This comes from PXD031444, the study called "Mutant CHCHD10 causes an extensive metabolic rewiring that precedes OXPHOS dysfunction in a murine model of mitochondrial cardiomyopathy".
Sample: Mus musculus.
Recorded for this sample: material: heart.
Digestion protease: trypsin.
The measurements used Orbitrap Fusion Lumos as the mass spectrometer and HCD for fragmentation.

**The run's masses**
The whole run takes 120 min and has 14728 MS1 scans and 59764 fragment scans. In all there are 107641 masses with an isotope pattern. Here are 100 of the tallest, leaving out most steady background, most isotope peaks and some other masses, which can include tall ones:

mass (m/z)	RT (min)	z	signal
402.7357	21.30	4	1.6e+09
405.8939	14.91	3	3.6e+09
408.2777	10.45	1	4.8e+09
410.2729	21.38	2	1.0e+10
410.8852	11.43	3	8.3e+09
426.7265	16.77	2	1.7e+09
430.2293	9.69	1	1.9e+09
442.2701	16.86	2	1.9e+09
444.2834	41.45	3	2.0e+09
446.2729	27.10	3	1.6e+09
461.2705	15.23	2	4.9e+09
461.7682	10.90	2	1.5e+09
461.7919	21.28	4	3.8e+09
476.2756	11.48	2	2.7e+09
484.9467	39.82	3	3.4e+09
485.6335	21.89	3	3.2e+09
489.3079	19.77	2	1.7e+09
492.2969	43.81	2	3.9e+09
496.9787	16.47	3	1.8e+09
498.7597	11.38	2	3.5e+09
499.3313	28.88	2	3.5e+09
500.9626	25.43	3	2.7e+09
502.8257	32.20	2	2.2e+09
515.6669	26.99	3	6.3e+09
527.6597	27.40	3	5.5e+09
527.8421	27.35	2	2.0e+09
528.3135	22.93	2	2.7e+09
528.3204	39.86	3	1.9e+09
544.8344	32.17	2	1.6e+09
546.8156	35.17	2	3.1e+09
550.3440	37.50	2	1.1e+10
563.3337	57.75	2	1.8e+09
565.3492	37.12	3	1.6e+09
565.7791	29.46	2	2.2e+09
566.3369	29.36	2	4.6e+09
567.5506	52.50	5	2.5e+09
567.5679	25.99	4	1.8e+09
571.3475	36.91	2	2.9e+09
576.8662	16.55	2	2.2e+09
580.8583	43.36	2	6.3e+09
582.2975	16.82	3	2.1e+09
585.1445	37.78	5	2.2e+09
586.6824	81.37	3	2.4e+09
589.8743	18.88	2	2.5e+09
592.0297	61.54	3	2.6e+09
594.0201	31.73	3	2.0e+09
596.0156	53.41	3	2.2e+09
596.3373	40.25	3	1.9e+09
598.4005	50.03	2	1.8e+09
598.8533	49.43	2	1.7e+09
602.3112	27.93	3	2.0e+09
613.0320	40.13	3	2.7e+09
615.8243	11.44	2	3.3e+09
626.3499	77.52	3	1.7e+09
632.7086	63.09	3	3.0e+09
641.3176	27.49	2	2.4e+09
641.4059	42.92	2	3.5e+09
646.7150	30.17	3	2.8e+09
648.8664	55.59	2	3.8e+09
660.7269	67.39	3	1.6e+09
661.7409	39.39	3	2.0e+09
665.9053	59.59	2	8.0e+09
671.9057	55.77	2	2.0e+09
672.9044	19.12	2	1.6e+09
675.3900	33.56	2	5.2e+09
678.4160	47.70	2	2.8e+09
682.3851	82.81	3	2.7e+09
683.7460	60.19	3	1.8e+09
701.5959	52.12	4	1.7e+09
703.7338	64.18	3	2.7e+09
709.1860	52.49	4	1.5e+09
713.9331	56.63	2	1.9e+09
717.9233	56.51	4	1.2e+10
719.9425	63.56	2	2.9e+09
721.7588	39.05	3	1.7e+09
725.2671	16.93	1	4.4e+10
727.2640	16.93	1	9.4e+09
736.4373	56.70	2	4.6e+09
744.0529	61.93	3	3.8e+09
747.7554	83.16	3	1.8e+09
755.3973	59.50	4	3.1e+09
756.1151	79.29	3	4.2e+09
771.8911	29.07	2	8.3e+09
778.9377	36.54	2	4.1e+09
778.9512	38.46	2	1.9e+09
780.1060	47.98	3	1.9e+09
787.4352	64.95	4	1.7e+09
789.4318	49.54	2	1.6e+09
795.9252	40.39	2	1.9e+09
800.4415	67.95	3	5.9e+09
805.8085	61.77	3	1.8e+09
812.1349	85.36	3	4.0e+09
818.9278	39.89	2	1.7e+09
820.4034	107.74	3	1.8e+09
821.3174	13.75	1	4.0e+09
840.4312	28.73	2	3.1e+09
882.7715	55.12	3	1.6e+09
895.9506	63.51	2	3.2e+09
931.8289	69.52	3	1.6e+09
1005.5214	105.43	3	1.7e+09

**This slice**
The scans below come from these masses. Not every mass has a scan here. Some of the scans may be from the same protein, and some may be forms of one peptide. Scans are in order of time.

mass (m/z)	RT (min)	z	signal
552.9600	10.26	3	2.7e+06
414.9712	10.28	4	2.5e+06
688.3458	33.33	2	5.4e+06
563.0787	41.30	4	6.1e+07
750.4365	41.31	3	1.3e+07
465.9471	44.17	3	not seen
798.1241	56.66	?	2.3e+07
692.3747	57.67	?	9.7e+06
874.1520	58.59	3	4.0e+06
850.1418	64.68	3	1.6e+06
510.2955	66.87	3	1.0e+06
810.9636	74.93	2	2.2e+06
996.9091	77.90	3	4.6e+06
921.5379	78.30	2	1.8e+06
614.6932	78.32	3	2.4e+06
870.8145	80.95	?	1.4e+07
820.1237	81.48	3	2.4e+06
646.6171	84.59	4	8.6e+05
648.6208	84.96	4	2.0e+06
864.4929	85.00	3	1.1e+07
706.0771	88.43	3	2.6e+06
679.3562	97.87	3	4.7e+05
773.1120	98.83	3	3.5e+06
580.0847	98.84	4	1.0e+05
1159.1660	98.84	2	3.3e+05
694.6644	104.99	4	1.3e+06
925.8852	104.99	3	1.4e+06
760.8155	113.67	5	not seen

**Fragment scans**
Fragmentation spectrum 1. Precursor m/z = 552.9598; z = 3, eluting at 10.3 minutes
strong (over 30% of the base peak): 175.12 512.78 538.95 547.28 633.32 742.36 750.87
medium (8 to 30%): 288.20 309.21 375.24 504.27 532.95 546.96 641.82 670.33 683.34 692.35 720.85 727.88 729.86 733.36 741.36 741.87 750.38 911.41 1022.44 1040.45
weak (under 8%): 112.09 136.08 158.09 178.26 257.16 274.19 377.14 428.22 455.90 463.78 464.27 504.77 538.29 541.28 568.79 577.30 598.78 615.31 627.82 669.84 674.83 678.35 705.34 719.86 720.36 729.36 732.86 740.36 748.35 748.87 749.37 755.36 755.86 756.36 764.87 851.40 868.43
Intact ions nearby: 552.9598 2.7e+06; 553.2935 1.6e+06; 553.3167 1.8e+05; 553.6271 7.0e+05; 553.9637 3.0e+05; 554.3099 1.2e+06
Ion assignments: 175.12 y1, 274.19 y2, 375.24 y3, 504.27 y4, 633.32 y5, 748.35 y6, 911.41 y7, 1040.45 y8, 598.78 y9^2, 309.21 b2^2, 512.78 b5^2, 577.30 b6^2, 641.82 b7^2, 692.35 b8^2, 158.09 y1-NH3, 257.16 y2-NH3, 615.31 y5-H2O, 1022.44 y8-H2O, 568.79 b6-NH3^2, 683.34 b8-H2O^2, 546.96 parent-H2O^3, 547.28 parent-NH3^3, 112.09 immonium R-NH3, 136.08 immonium Y
Proposed peptide: (tmtpro)-RREYDEETVR
Estimated probability: 0.99
Other possibilities: none in contention

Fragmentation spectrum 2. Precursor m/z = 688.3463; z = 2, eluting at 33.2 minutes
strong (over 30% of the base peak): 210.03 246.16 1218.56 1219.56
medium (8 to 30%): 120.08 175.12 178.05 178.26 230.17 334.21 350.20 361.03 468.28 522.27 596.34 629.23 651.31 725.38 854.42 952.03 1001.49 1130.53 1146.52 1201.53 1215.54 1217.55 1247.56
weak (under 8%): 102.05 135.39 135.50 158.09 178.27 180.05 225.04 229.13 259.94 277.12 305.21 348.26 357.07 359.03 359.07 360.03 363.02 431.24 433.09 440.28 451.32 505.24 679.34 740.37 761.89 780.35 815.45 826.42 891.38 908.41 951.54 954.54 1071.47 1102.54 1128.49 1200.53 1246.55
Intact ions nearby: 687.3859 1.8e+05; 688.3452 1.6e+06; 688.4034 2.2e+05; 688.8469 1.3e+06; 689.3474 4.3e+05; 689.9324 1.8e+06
Ion assignments: 175.12 y1, 246.16 y2, 522.27 y4, 651.31 y5, 780.35 y6, 908.41 y7, 468.28 b1, 596.34 b2, 725.38 b3, 854.42 b4, 1001.49 b5, 1130.53 b6, 158.09 y1-NH3, 229.13 y2-NH3, 505.24 y4-NH3, 891.38 y7-NH3, 440.28 a1, 826.42 a4, 1102.54 a6, 679.34 parent-H2O^2, 102.05 immonium E, 120.08 immonium F, 305.21 tag ion
Proposed peptide: (tmtpro)-YQEEFEAR
Estimated probability: 0.99
Other possibilities: none in contention

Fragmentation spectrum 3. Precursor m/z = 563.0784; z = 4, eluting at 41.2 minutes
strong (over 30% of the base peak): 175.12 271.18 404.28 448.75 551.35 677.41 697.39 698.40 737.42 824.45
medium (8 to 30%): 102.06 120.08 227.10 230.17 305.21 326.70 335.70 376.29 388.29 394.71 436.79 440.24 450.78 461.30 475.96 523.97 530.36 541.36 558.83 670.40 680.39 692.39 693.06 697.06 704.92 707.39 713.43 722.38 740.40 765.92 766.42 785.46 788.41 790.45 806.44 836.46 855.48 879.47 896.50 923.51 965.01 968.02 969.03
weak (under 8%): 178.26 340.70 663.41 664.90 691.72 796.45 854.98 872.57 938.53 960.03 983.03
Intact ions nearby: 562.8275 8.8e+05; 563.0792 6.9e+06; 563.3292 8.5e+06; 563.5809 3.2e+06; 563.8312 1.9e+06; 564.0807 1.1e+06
Ion assignments: 175.12 y1, 541.36 y4, 271.18 y4^2, 670.40 y5, 335.70 y5^2, 896.50 y7, 448.75 y7^2, 664.90 y8^2, 713.43 y9^2, 475.96 y9^3, 785.46 y11^2, 523.97 y11^3, 923.51 y13^2, 404.28 b1, 551.35 b2, 680.39 b3, 737.42 b4, 824.45 b5, 677.41 b7^2, 790.45 b9^2, 854.98 b10^2, 692.39 b13^3, 326.70 y5-H2O^2, 879.47 y7-NH3, 440.24 y7-NH3^2, 704.92 y9-NH3^2, 806.44 b5-H2O, 376.29 a1, 796.45 a5, 558.83 parent-NH3^4, 227.10 int PE, 530.36 int PK(tmtpro), 722.38 int PEEPLR, 102.06 immonium E, 120.08 immonium F, 305.21 tag ion, 855.48 b10^2 isotope
Proposed peptide: (tmtpro)-VFEGSPK(tmtpro)PEEPLRR
Estimated probability: 0.99
Other possibilities: none in contention

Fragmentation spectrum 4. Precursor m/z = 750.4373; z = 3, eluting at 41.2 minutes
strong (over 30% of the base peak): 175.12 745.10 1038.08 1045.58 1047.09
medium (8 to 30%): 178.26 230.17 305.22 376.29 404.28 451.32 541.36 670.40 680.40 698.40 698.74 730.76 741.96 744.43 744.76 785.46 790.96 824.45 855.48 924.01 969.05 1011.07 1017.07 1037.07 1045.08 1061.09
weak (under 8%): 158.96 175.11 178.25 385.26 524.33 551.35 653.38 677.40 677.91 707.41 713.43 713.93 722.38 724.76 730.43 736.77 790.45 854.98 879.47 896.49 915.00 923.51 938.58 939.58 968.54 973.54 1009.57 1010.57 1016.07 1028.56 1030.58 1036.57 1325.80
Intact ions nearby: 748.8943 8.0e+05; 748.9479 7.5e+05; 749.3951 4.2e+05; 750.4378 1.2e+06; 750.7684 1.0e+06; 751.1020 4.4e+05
Same neutral mass as scan 3, in a different charge state and at about the same time. Shared peaks include scan 3's b10^2, y1, y4, y5, y7, y9^2, y11^2 and y13^2.
Ion assignments: 175.12 y1, 541.36 y4, 670.40 y5, 896.49 y7, 713.43 y9^2, 785.46 y11^2, 923.51 y13^2, 404.28 b1, 551.35 b2, 680.40 b3, 824.45 b5, 677.40 b7^2, 790.45 b9^2, 854.98 b10^2, 524.33 y4-NH3, 653.38 y5-NH3, 879.47 y7-NH3, 915.00 y13-NH3^2, 376.29 a1, 744.43 parent-H2O^3, 744.76 parent-NH3^3, 722.38 int PEEPLR, 305.22 tag ion, 677.91 b7^2 isotope, 713.93 y9^2 isotope, 790.96 b9^2 isotope, 855.48 b10^2 isotope, 924.01 y13^2 isotope
Proposed peptide: (tmtpro)-VFEGSPK(tmtpro)PEEPLRR
Estimated probability: 0.99
Other possibilities: none in contention

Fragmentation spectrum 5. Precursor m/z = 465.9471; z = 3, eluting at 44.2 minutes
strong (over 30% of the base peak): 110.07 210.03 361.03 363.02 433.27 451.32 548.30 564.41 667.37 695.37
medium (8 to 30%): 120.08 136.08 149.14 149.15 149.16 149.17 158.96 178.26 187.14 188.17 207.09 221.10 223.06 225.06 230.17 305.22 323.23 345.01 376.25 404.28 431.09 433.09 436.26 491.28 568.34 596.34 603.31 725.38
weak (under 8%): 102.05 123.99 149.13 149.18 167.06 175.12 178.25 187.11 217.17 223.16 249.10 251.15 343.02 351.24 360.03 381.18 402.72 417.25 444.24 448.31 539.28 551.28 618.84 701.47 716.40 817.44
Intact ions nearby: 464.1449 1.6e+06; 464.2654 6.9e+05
Ion assignments: 451.32 y1, 564.41 y2, 701.47 y3, 351.24 y3^2, 376.25 b1, 491.28 b2, 548.30 b3, 695.37 b4, 667.37 a4, 110.07 immonium H, 120.08 immonium F, 305.22 tag ion
Proposed peptide: (tmtpro)-ADGFHLK(tmtpro)
Estimated probability: 0.99
Other possibilities: none in contention

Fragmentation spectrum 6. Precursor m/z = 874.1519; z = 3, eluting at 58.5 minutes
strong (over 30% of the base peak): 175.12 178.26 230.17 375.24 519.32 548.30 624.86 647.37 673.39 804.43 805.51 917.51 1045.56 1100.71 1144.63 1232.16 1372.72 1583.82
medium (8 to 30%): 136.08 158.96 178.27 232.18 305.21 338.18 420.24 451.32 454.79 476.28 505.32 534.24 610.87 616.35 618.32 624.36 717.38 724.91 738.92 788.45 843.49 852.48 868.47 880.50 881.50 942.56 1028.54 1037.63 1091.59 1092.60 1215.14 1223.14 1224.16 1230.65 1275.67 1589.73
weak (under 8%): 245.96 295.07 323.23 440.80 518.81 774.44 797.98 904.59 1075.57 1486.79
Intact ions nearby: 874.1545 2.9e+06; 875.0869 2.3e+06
Ion assignments: 175.12 y1, 375.24 y3, 618.32 y5, 717.38 y6, 804.43 y7, 917.51 y8, 1045.56 y9, 1144.63 y10, 1275.67 y11, 1372.72 y12, 1486.79 y13, 1583.82 y14, 476.28 b2, 454.79 b3^2, 1037.63 b4, 519.32 b4^2, 624.86 b6^2, 673.39 b7^2, 738.92 b8^2, 788.45 b9^2, 852.48 b10^2, 1028.54 y9-NH3, 616.35 b6-NH3^2, 1215.14 b17-NH3^2, 868.47 parent-NH3^3, 305.21 tag ion
Proposed peptide: (tmtpro)-GNK(tmtpro)EPNPMVQLSVQDVTR
Estimated probability: 0.99
Other possibilities: none in contention

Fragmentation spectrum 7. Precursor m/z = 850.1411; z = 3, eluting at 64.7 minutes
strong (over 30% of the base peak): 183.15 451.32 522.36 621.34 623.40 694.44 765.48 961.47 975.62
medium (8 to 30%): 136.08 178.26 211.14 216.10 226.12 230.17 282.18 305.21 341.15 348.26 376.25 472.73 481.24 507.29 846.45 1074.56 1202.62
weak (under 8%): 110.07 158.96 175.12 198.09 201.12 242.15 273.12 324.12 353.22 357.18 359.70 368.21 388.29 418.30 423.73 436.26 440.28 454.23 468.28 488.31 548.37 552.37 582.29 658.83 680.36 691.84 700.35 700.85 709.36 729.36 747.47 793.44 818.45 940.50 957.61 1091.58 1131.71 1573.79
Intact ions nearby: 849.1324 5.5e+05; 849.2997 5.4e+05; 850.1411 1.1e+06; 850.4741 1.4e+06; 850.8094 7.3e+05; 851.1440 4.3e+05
Ion assignments: 451.32 y1, 522.36 y2, 623.40 y3, 694.44 y4, 765.48 y5, 975.62 y7, 488.31 y7^2, 1131.71 y9, 376.25 b1, 507.29 b2, 621.34 b3, 846.45 b5, 961.47 b6, 1074.56 b7, 1202.62 b8, 1573.79 b12, 747.47 y5-H2O, 957.61 y7-H2O, 348.26 a1, 818.45 a5, 183.15 int PI-CO, 198.09 int NT-H2O, 211.14 int PI, 216.10 int NT, 226.12 int PQ, 242.15 int LQ, 273.12 int NTG, 282.18 int PIA, 341.15 int PQD, 353.22 int PIAA, 357.18 int QDL, 454.23 int PQDL, 582.29 int PQDLQ, 305.21 tag ion
Proposed peptide: (tmtpro)-AMNPQDLQNTGVPIAATAK(tmtpro)
Estimated probability: 0.99
Other possibilities: none in contention

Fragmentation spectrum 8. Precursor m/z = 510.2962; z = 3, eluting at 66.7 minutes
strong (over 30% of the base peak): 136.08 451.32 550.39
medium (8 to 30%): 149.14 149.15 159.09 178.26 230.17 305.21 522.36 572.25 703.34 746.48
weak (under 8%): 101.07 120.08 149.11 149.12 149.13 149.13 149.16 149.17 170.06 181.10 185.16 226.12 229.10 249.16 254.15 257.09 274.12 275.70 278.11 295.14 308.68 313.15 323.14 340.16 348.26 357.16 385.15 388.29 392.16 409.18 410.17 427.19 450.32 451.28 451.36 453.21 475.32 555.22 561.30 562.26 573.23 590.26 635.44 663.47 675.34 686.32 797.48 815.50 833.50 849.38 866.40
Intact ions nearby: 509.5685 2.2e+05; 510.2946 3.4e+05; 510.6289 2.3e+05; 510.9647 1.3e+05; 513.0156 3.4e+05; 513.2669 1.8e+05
Ion assignments: 451.32 y1, 550.39 y2, 275.70 y2^2, 663.47 y3, 340.16 b3, 427.19 b4, 590.26 b5, 703.34 b6, 866.40 b7, 323.14 b3-NH3, 409.18 b4-H2O, 410.17 b4-NH3, 572.25 b5-H2O, 573.23 b5-NH3, 686.32 b6-NH3, 849.38 b7-NH3, 562.26 a5, 675.34 a6, 226.12 int PQ, 295.14 int PQS-H2O, 313.15 int PQS, 101.07 immonium Q, 136.08 immonium Y, 305.21 tag ion
Proposed peptide: NPQSYLYLVK(tmtpro)
Estimated probability: 0.99
Other possibilities: none in contention

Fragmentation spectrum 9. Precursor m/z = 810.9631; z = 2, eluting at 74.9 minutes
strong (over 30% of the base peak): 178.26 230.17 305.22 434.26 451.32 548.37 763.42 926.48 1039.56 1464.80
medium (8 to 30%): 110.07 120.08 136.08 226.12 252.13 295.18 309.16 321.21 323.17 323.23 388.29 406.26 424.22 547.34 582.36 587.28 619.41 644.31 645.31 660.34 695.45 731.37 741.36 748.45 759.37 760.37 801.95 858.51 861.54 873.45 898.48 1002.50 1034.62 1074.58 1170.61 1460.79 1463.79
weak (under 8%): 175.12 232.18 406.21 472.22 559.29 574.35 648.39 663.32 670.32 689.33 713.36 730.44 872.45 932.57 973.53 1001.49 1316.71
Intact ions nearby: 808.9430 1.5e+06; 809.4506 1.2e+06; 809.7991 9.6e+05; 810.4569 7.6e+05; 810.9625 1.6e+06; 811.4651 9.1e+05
Ion assignments: 451.32 y1, 858.51 y4, 973.53 y5, 1074.58 y6, 547.34 b2, 648.39 b3, 763.42 b4, 1170.61 b7, 801.95 parent-H2O^2, 120.08 immonium F, 305.22 tag ion
Proposed peptide: (tmtpro)-LETDFM(ox)IK(tmtpro)
Estimated probability: 0.45
Other possibilities: none in contention

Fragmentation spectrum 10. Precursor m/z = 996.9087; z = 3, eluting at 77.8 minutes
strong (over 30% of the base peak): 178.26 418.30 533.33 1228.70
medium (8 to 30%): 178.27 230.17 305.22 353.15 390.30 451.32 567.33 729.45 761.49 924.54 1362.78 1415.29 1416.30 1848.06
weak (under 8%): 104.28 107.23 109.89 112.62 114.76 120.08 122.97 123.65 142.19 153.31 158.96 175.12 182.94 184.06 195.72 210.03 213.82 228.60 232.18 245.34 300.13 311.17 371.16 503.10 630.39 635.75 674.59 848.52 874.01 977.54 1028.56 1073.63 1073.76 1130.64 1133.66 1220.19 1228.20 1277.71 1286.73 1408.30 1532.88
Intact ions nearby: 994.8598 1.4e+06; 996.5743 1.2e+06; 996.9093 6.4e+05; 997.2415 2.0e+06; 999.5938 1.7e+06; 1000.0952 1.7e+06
Ion assignments: no ion series assigned
Proposed peptide: unassigned

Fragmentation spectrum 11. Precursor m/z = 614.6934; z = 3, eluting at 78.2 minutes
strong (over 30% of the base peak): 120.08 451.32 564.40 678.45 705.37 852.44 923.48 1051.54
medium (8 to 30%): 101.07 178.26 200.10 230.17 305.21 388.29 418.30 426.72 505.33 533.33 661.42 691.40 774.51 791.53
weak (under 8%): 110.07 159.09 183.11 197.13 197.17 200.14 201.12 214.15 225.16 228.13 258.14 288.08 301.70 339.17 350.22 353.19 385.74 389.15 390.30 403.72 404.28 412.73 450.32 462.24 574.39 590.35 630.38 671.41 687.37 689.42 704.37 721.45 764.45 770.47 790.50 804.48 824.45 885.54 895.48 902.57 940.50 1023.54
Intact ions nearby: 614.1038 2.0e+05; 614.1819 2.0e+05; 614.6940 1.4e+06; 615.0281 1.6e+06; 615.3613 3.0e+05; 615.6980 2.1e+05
Ion assignments: 451.32 y1, 564.40 y2, 678.45 y3, 791.53 y4, 418.30 b1, 533.33 b2, 590.35 b3, 705.37 b4, 852.44 b5, 923.48 b6, 1051.54 b7, 661.42 y3-NH3, 774.51 y4-NH3, 902.57 y5-NH3, 704.37 y10-NH3^2, 687.37 b4-H2O, 390.30 a1, 505.33 a2, 824.45 a5, 895.48 a6, 1023.54 a7, 200.10 int AQ, 200.14 int LN-CO, 228.13 int LN, 288.08 int N(deam)GD, 101.07 immonium Q, 120.08 immonium F, 305.21 tag ion
Proposed peptide: (tmtpro)-LN(deam)GDFAQLNLK(tmtpro)
Estimated probability: 0.99
Other possibilities: none in contention

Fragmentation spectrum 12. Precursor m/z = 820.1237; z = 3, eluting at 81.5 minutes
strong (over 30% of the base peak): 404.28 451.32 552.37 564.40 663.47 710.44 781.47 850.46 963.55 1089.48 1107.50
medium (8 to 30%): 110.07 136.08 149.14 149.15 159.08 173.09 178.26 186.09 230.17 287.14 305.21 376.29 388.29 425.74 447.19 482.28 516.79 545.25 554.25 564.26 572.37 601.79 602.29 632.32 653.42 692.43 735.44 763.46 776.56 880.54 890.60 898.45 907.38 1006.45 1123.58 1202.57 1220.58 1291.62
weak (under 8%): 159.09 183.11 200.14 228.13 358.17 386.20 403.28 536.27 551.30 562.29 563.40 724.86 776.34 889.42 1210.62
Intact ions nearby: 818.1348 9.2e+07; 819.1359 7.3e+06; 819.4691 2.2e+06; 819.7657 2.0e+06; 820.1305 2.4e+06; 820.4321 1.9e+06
Ion assignments: 451.32 y1, 564.40 y2, 663.47 y3, 776.56 y4, 890.60 y5, 404.28 b1, 572.37 b3, 735.44 b4, 850.46 b5, 963.55 b6, 1123.58 b7, 1210.62 b8, 376.29 a1, 159.08 int SA, 186.09 int AN, 200.14 int NL-CO, 228.13 int NL, 386.20 int SANL, 447.19 int PAYD, 136.08 immonium Y, 305.21 tag ion
Proposed peptide: (tmtpro)-VPAYDLC(cam)SAESANLVLK(tmtpro)
Estimated probability: 0.99
Other possibilities: none in contention

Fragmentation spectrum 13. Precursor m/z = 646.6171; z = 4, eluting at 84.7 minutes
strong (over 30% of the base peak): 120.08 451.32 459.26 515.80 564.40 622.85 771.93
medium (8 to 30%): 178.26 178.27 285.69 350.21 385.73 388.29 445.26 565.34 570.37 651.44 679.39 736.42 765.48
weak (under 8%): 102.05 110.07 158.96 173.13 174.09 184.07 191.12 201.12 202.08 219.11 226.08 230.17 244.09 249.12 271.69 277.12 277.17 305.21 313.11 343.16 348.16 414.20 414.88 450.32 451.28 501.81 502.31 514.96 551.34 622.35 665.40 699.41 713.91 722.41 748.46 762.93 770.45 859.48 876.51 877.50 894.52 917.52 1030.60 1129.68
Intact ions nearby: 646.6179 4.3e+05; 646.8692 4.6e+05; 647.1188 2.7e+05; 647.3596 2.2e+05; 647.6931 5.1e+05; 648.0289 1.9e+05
Ion assignments: no ion series assigned
Proposed peptide: no peptide assigned

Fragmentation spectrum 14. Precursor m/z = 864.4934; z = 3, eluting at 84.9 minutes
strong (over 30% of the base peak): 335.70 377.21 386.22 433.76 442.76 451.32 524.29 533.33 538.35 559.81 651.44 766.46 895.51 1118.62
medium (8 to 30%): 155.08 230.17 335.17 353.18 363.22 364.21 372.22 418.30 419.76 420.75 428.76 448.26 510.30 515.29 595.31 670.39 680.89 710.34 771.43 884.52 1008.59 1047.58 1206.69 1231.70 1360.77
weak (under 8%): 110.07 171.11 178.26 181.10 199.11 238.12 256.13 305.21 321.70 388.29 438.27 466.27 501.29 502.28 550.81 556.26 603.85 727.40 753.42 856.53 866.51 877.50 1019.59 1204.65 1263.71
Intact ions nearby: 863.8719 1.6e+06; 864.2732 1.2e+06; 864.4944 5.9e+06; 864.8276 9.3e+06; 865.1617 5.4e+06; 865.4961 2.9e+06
Ion assignments: 451.32 y1, 538.35 y2, 651.44 y3, 766.46 y4, 895.51 y5, 448.26 y5^2, 1008.59 y6, 1206.69 y8, 603.85 y8^2, 1263.71 y9, 1360.77 y10, 680.89 y10^2, 418.30 b1, 533.33 b2, 670.39 b3, 335.70 b3^2, 771.43 b4, 386.22 b4^2, 884.52 b5, 442.76 b5^2, 1047.58 b6, 524.29 b6^2, 1118.62 b7, 559.81 b7^2, 1231.70 b8, 877.50 y5-H2O, 753.42 b4-H2O, 377.21 b4-H2O^2, 866.51 b5-H2O, 433.76 b5-H2O^2, 515.29 b6-H2O^2, 550.81 b7-H2O^2, 856.53 a5, 1019.59 a6, 155.08 int PG, 171.11 int PT-CO, 181.10 int PT-H2O, 199.11 int PT, 238.12 int GPT-H2O, 256.13 int GPT, 353.18 int PGPT, 466.27 int PGPTI, 556.26 int PTIED, 595.31 int PGPTIE, 110.07 immonium H, 305.21 tag ion
Proposed peptide: (tmtpro)-LDHTLYALPGPTIEDLSK(tmtpro)
Estimated probability: 0.99
Other possibilities: none in contention

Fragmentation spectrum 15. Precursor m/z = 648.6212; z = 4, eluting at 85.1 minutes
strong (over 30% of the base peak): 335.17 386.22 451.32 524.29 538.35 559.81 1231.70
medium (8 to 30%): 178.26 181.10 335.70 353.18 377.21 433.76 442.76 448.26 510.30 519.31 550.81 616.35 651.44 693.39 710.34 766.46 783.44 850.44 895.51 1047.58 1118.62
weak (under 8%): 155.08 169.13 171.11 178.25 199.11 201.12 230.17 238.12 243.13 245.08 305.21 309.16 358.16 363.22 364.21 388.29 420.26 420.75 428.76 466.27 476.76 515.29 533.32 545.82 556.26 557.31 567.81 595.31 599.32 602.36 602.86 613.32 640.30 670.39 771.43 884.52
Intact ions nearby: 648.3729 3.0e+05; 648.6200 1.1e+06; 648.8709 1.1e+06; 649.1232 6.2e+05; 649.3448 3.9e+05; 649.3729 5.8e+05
The same neutral mass as scan 14, at another charge and at about the same time. The peaks in common include that scan's b7^2, b8, y1, y2, y3, y4, y5 and y5^2.
Ion assignments: 451.32 y1, 538.35 y2, 651.44 y3, 766.46 y4, 895.51 y5, 448.26 y5^2, 533.32 b2, 670.39 b3, 335.70 b3^2, 771.43 b4, 386.22 b4^2, 884.52 b5, 442.76 b5^2, 1047.58 b6, 524.29 b6^2, 1118.62 b7, 559.81 b7^2, 1231.70 b8, 616.35 b8^2, 693.39 b10^2, 377.21 b4-H2O^2, 433.76 b5-H2O^2, 515.29 b6-H2O^2, 550.81 b7-H2O^2, 783.44 b12-H2O^2, 155.08 int PG, 171.11 int PT-CO, 181.10 int PT-H2O, 199.11 int PT, 201.12 int LS, 243.13 int IE, 245.08 int ED, 353.18 int PGPT, 358.16 int IED, 466.27 int PGPTI, 556.26 int PTIED, 595.31 int PGPTIE, 305.21 tag ion
Proposed peptide: (tmtpro)-LDHTLYALPGPTIEDLSK(tmtpro)
Estimated probability: 0.99
Other possibilities: none in contention

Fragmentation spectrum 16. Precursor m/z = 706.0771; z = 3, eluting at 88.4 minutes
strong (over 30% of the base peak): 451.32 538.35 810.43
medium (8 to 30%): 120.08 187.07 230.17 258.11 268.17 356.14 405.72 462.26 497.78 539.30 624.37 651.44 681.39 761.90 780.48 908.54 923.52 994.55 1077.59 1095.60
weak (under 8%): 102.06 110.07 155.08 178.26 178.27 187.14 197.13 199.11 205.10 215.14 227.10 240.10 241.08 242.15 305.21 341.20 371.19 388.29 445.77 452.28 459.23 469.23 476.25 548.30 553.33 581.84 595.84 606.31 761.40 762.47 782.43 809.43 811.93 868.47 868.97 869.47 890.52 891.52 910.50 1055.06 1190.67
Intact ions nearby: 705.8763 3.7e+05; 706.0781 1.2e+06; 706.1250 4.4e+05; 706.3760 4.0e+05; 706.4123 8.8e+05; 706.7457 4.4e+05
Ion assignments: 451.32 y1, 538.35 y2, 651.44 y3, 780.48 y4, 908.54 y5, 452.28 b1, 553.33 b2, 624.37 b3, 681.39 b4, 810.43 b5, 923.52 b6, 994.55 b7, 1095.60 b8, 762.47 y4-H2O, 890.52 y5-H2O, 891.52 y5-NH3, 445.77 y5-H2O^2, 1077.59 b8-H2O, 1190.67 b9-H2O, 782.43 a5, 187.07 int GE, 187.14 int TI-CO, 197.13 int TI-H2O, 215.14 int TI, 240.10 int QE-H2O, 242.15 int IQ, 258.11 int QE, 371.19 int IQE, 102.06 immonium E, 120.08 immonium F, 305.21 tag ion
Proposed peptide: (tmtpro)-FTAGEIATIQELSK(tmtpro)
Estimated probability: 0.99
Other possibilities: none in contention

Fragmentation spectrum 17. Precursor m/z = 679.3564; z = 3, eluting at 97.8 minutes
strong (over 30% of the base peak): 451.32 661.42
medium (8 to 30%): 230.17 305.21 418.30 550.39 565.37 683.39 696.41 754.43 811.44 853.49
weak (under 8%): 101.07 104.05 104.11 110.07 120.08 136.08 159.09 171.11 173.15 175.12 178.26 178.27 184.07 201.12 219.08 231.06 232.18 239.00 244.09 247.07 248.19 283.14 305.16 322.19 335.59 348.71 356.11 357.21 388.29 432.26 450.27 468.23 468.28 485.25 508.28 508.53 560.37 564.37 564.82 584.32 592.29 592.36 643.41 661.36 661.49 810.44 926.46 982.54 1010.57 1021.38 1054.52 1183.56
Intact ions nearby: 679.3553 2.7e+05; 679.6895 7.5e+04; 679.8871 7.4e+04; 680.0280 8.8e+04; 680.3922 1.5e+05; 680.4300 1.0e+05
Ion assignments: 175.12 y1, 322.19 y2, 485.25 y3, 584.32 y4, 683.39 y5, 754.43 y6, 853.49 y7, 982.54 y8, 418.30 b1, 565.37 b2, 696.41 b3, 811.44 b4, 926.46 b5, 1054.52 b6, 1183.56 b7, 305.16 y2-NH3, 468.23 y3-NH3, 101.07 immonium Q, 104.05 immonium M, 120.08 immonium F, 136.08 immonium Y, 305.21 tag ion
Proposed peptide: (tmtpro)-LFMDDQEVAVVYFR
Estimated probability: 0.99
Other possibilities: none in contention

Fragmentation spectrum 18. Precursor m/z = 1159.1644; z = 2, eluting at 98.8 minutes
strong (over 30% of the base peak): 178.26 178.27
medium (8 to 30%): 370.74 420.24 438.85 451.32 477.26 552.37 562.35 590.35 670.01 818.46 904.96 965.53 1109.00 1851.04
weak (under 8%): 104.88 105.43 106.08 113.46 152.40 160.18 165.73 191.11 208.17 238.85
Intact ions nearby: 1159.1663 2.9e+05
Ion assignments: 451.32 y1, 552.37 y2, 420.24 b1, 477.26 b2, 590.35 b3, 818.46 b5, 965.53 b6, 562.35 a3
Proposed peptide: (tmtpro)-DGIIDFTSGSELLITK(tmtpro)
Estimated probability: 0.90
Other possibilities: none in contention

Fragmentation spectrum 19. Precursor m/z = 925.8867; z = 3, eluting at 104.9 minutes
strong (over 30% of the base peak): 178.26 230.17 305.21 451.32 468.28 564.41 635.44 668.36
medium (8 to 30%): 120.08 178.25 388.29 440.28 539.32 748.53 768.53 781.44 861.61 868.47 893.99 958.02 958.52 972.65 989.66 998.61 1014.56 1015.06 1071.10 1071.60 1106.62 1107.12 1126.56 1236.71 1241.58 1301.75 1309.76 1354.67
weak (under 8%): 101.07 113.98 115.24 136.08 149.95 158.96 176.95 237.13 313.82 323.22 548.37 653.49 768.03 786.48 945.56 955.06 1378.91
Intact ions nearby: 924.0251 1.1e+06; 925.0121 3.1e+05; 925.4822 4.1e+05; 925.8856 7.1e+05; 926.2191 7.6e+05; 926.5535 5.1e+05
Ion assignments: 451.32 y1, 564.41 y2, 635.44 y3, 748.53 y4, 861.61 y5, 989.66 y6, 768.03 y8^2, 468.28 b1, 539.32 b2, 668.36 b3, 781.44 b4, 868.47 b5, 1126.56 b7, 1241.58 b8, 1354.67 b9, 893.99 b10^2, 958.02 b11^2, 1014.56 b12^2, 1071.10 b13^2, 1106.62 b14^2, 972.65 y6-NH3, 440.28 a1, 101.07 immonium Q, 136.08 immonium Y, 305.21 tag ion, 768.53 y8^2 isotope, 958.52 b11^2 isotope, 1015.06 b12^2 isotope, 1071.60 b13^2 isotope, 1107.12 b14^2 isotope
Proposed peptide: (tmtpro)-YAELSEEDLK(tmtpro)QLLALK(tmtpro)
Estimated probability: 0.99
Other possibilities: none in contention

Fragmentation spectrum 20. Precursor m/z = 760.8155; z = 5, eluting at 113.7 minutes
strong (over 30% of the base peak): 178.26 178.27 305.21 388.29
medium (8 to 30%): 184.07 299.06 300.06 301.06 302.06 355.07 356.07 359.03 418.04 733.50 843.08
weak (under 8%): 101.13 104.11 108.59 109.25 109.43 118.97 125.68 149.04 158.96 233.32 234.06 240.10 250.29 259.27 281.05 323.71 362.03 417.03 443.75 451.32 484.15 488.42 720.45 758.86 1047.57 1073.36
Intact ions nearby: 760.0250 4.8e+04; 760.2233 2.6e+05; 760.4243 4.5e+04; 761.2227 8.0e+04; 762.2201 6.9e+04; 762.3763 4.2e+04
Ion assignments: no ion series assigned
Proposed peptide: unidentified

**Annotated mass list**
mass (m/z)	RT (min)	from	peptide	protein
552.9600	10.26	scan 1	(tmtpro)-RREYDEETVR	Nadk2
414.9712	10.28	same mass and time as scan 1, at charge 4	(tmtpro)-RREYDEETVR	Nadk2
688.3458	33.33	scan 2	(tmtpro)-YQEEFEAR	Hspb3
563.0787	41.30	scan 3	(tmtpro)-VFEGSPK(tmtpro)PEEPLRR	Nceh1
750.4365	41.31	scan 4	(tmtpro)-VFEGSPK(tmtpro)PEEPLRR	Nceh1
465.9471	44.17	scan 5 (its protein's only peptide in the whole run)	(tmtpro)-ADGFHLK(tmtpro)	Cox7a2l (rests on one peptide)
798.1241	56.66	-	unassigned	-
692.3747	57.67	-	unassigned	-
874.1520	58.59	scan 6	(tmtpro)-GNK(tmtpro)EPNPMVQLSVQDVTR	Esyt1
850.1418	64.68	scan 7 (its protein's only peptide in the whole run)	(tmtpro)-AMNPQDLQNTGVPIAATAK(tmtpro)	Rab3gap2 (rests on one peptide)
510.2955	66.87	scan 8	NPQSYLYLVK(tmtpro)	Myo1c
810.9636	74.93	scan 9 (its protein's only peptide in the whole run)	(tmtpro)-LETDFM(ox)IK(tmtpro) (only a guess)	Vti1a, if the peptide is right (rests on one peptide)
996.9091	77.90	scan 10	unassigned	-
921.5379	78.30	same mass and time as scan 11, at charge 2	(tmtpro)-LN(deam)GDFAQLNLK(tmtpro)	Cdh2
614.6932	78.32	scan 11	(tmtpro)-LN(deam)GDFAQLNLK(tmtpro)	Cdh2
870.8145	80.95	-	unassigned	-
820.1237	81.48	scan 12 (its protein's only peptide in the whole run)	(tmtpro)-VPAYDLC(cam)SAESANLVLK(tmtpro)	Vwa5a (rests on one peptide)
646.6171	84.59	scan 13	unassigned	-
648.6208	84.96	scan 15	(tmtpro)-LDHTLYALPGPTIEDLSK(tmtpro)	Hspb3
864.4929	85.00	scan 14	(tmtpro)-LDHTLYALPGPTIEDLSK(tmtpro)	Hspb3
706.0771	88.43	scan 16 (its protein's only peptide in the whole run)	(tmtpro)-FTAGEIATIQELSK(tmtpro)	Iftap (rests on one peptide)
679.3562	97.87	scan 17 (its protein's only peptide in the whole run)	(tmtpro)-LFMDDQEVAVVYFR	Gss (rests on one peptide)
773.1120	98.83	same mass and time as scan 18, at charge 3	(tmtpro)-DGIIDFTSGSELLITK(tmtpro)	Myo1c
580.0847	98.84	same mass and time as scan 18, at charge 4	(tmtpro)-DGIIDFTSGSELLITK(tmtpro)	Myo1c
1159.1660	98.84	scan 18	(tmtpro)-DGIIDFTSGSELLITK(tmtpro)	Myo1c
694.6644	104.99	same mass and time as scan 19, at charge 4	(tmtpro)-YAELSEEDLK(tmtpro)QLLALK(tmtpro)	Nadk2
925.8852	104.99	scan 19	(tmtpro)-YAELSEEDLK(tmtpro)QLLALK(tmtpro)	Nadk2
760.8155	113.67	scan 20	unassigned	-

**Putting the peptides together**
- Scans 1 and 19: 2 peptides of NAD kinase 2, mitochondrial (Nadk2, Q8C5H8). These scans cover residues 77-92 and 129-138 of its 452 residues.
- Scans 2, 14 and 15: 2 peptides of Heat shock protein beta-3 (Hspb3, Q9QZ57). These scans cover residues 16-23 and 30-47 of its 154 residues.
- Scans 8 and 18: 2 peptides of Unconventional myosin-Ic (Myo1c, Q9WTI7). These scans cover residues 260-269 and 1032-1047 of its 1063 residues.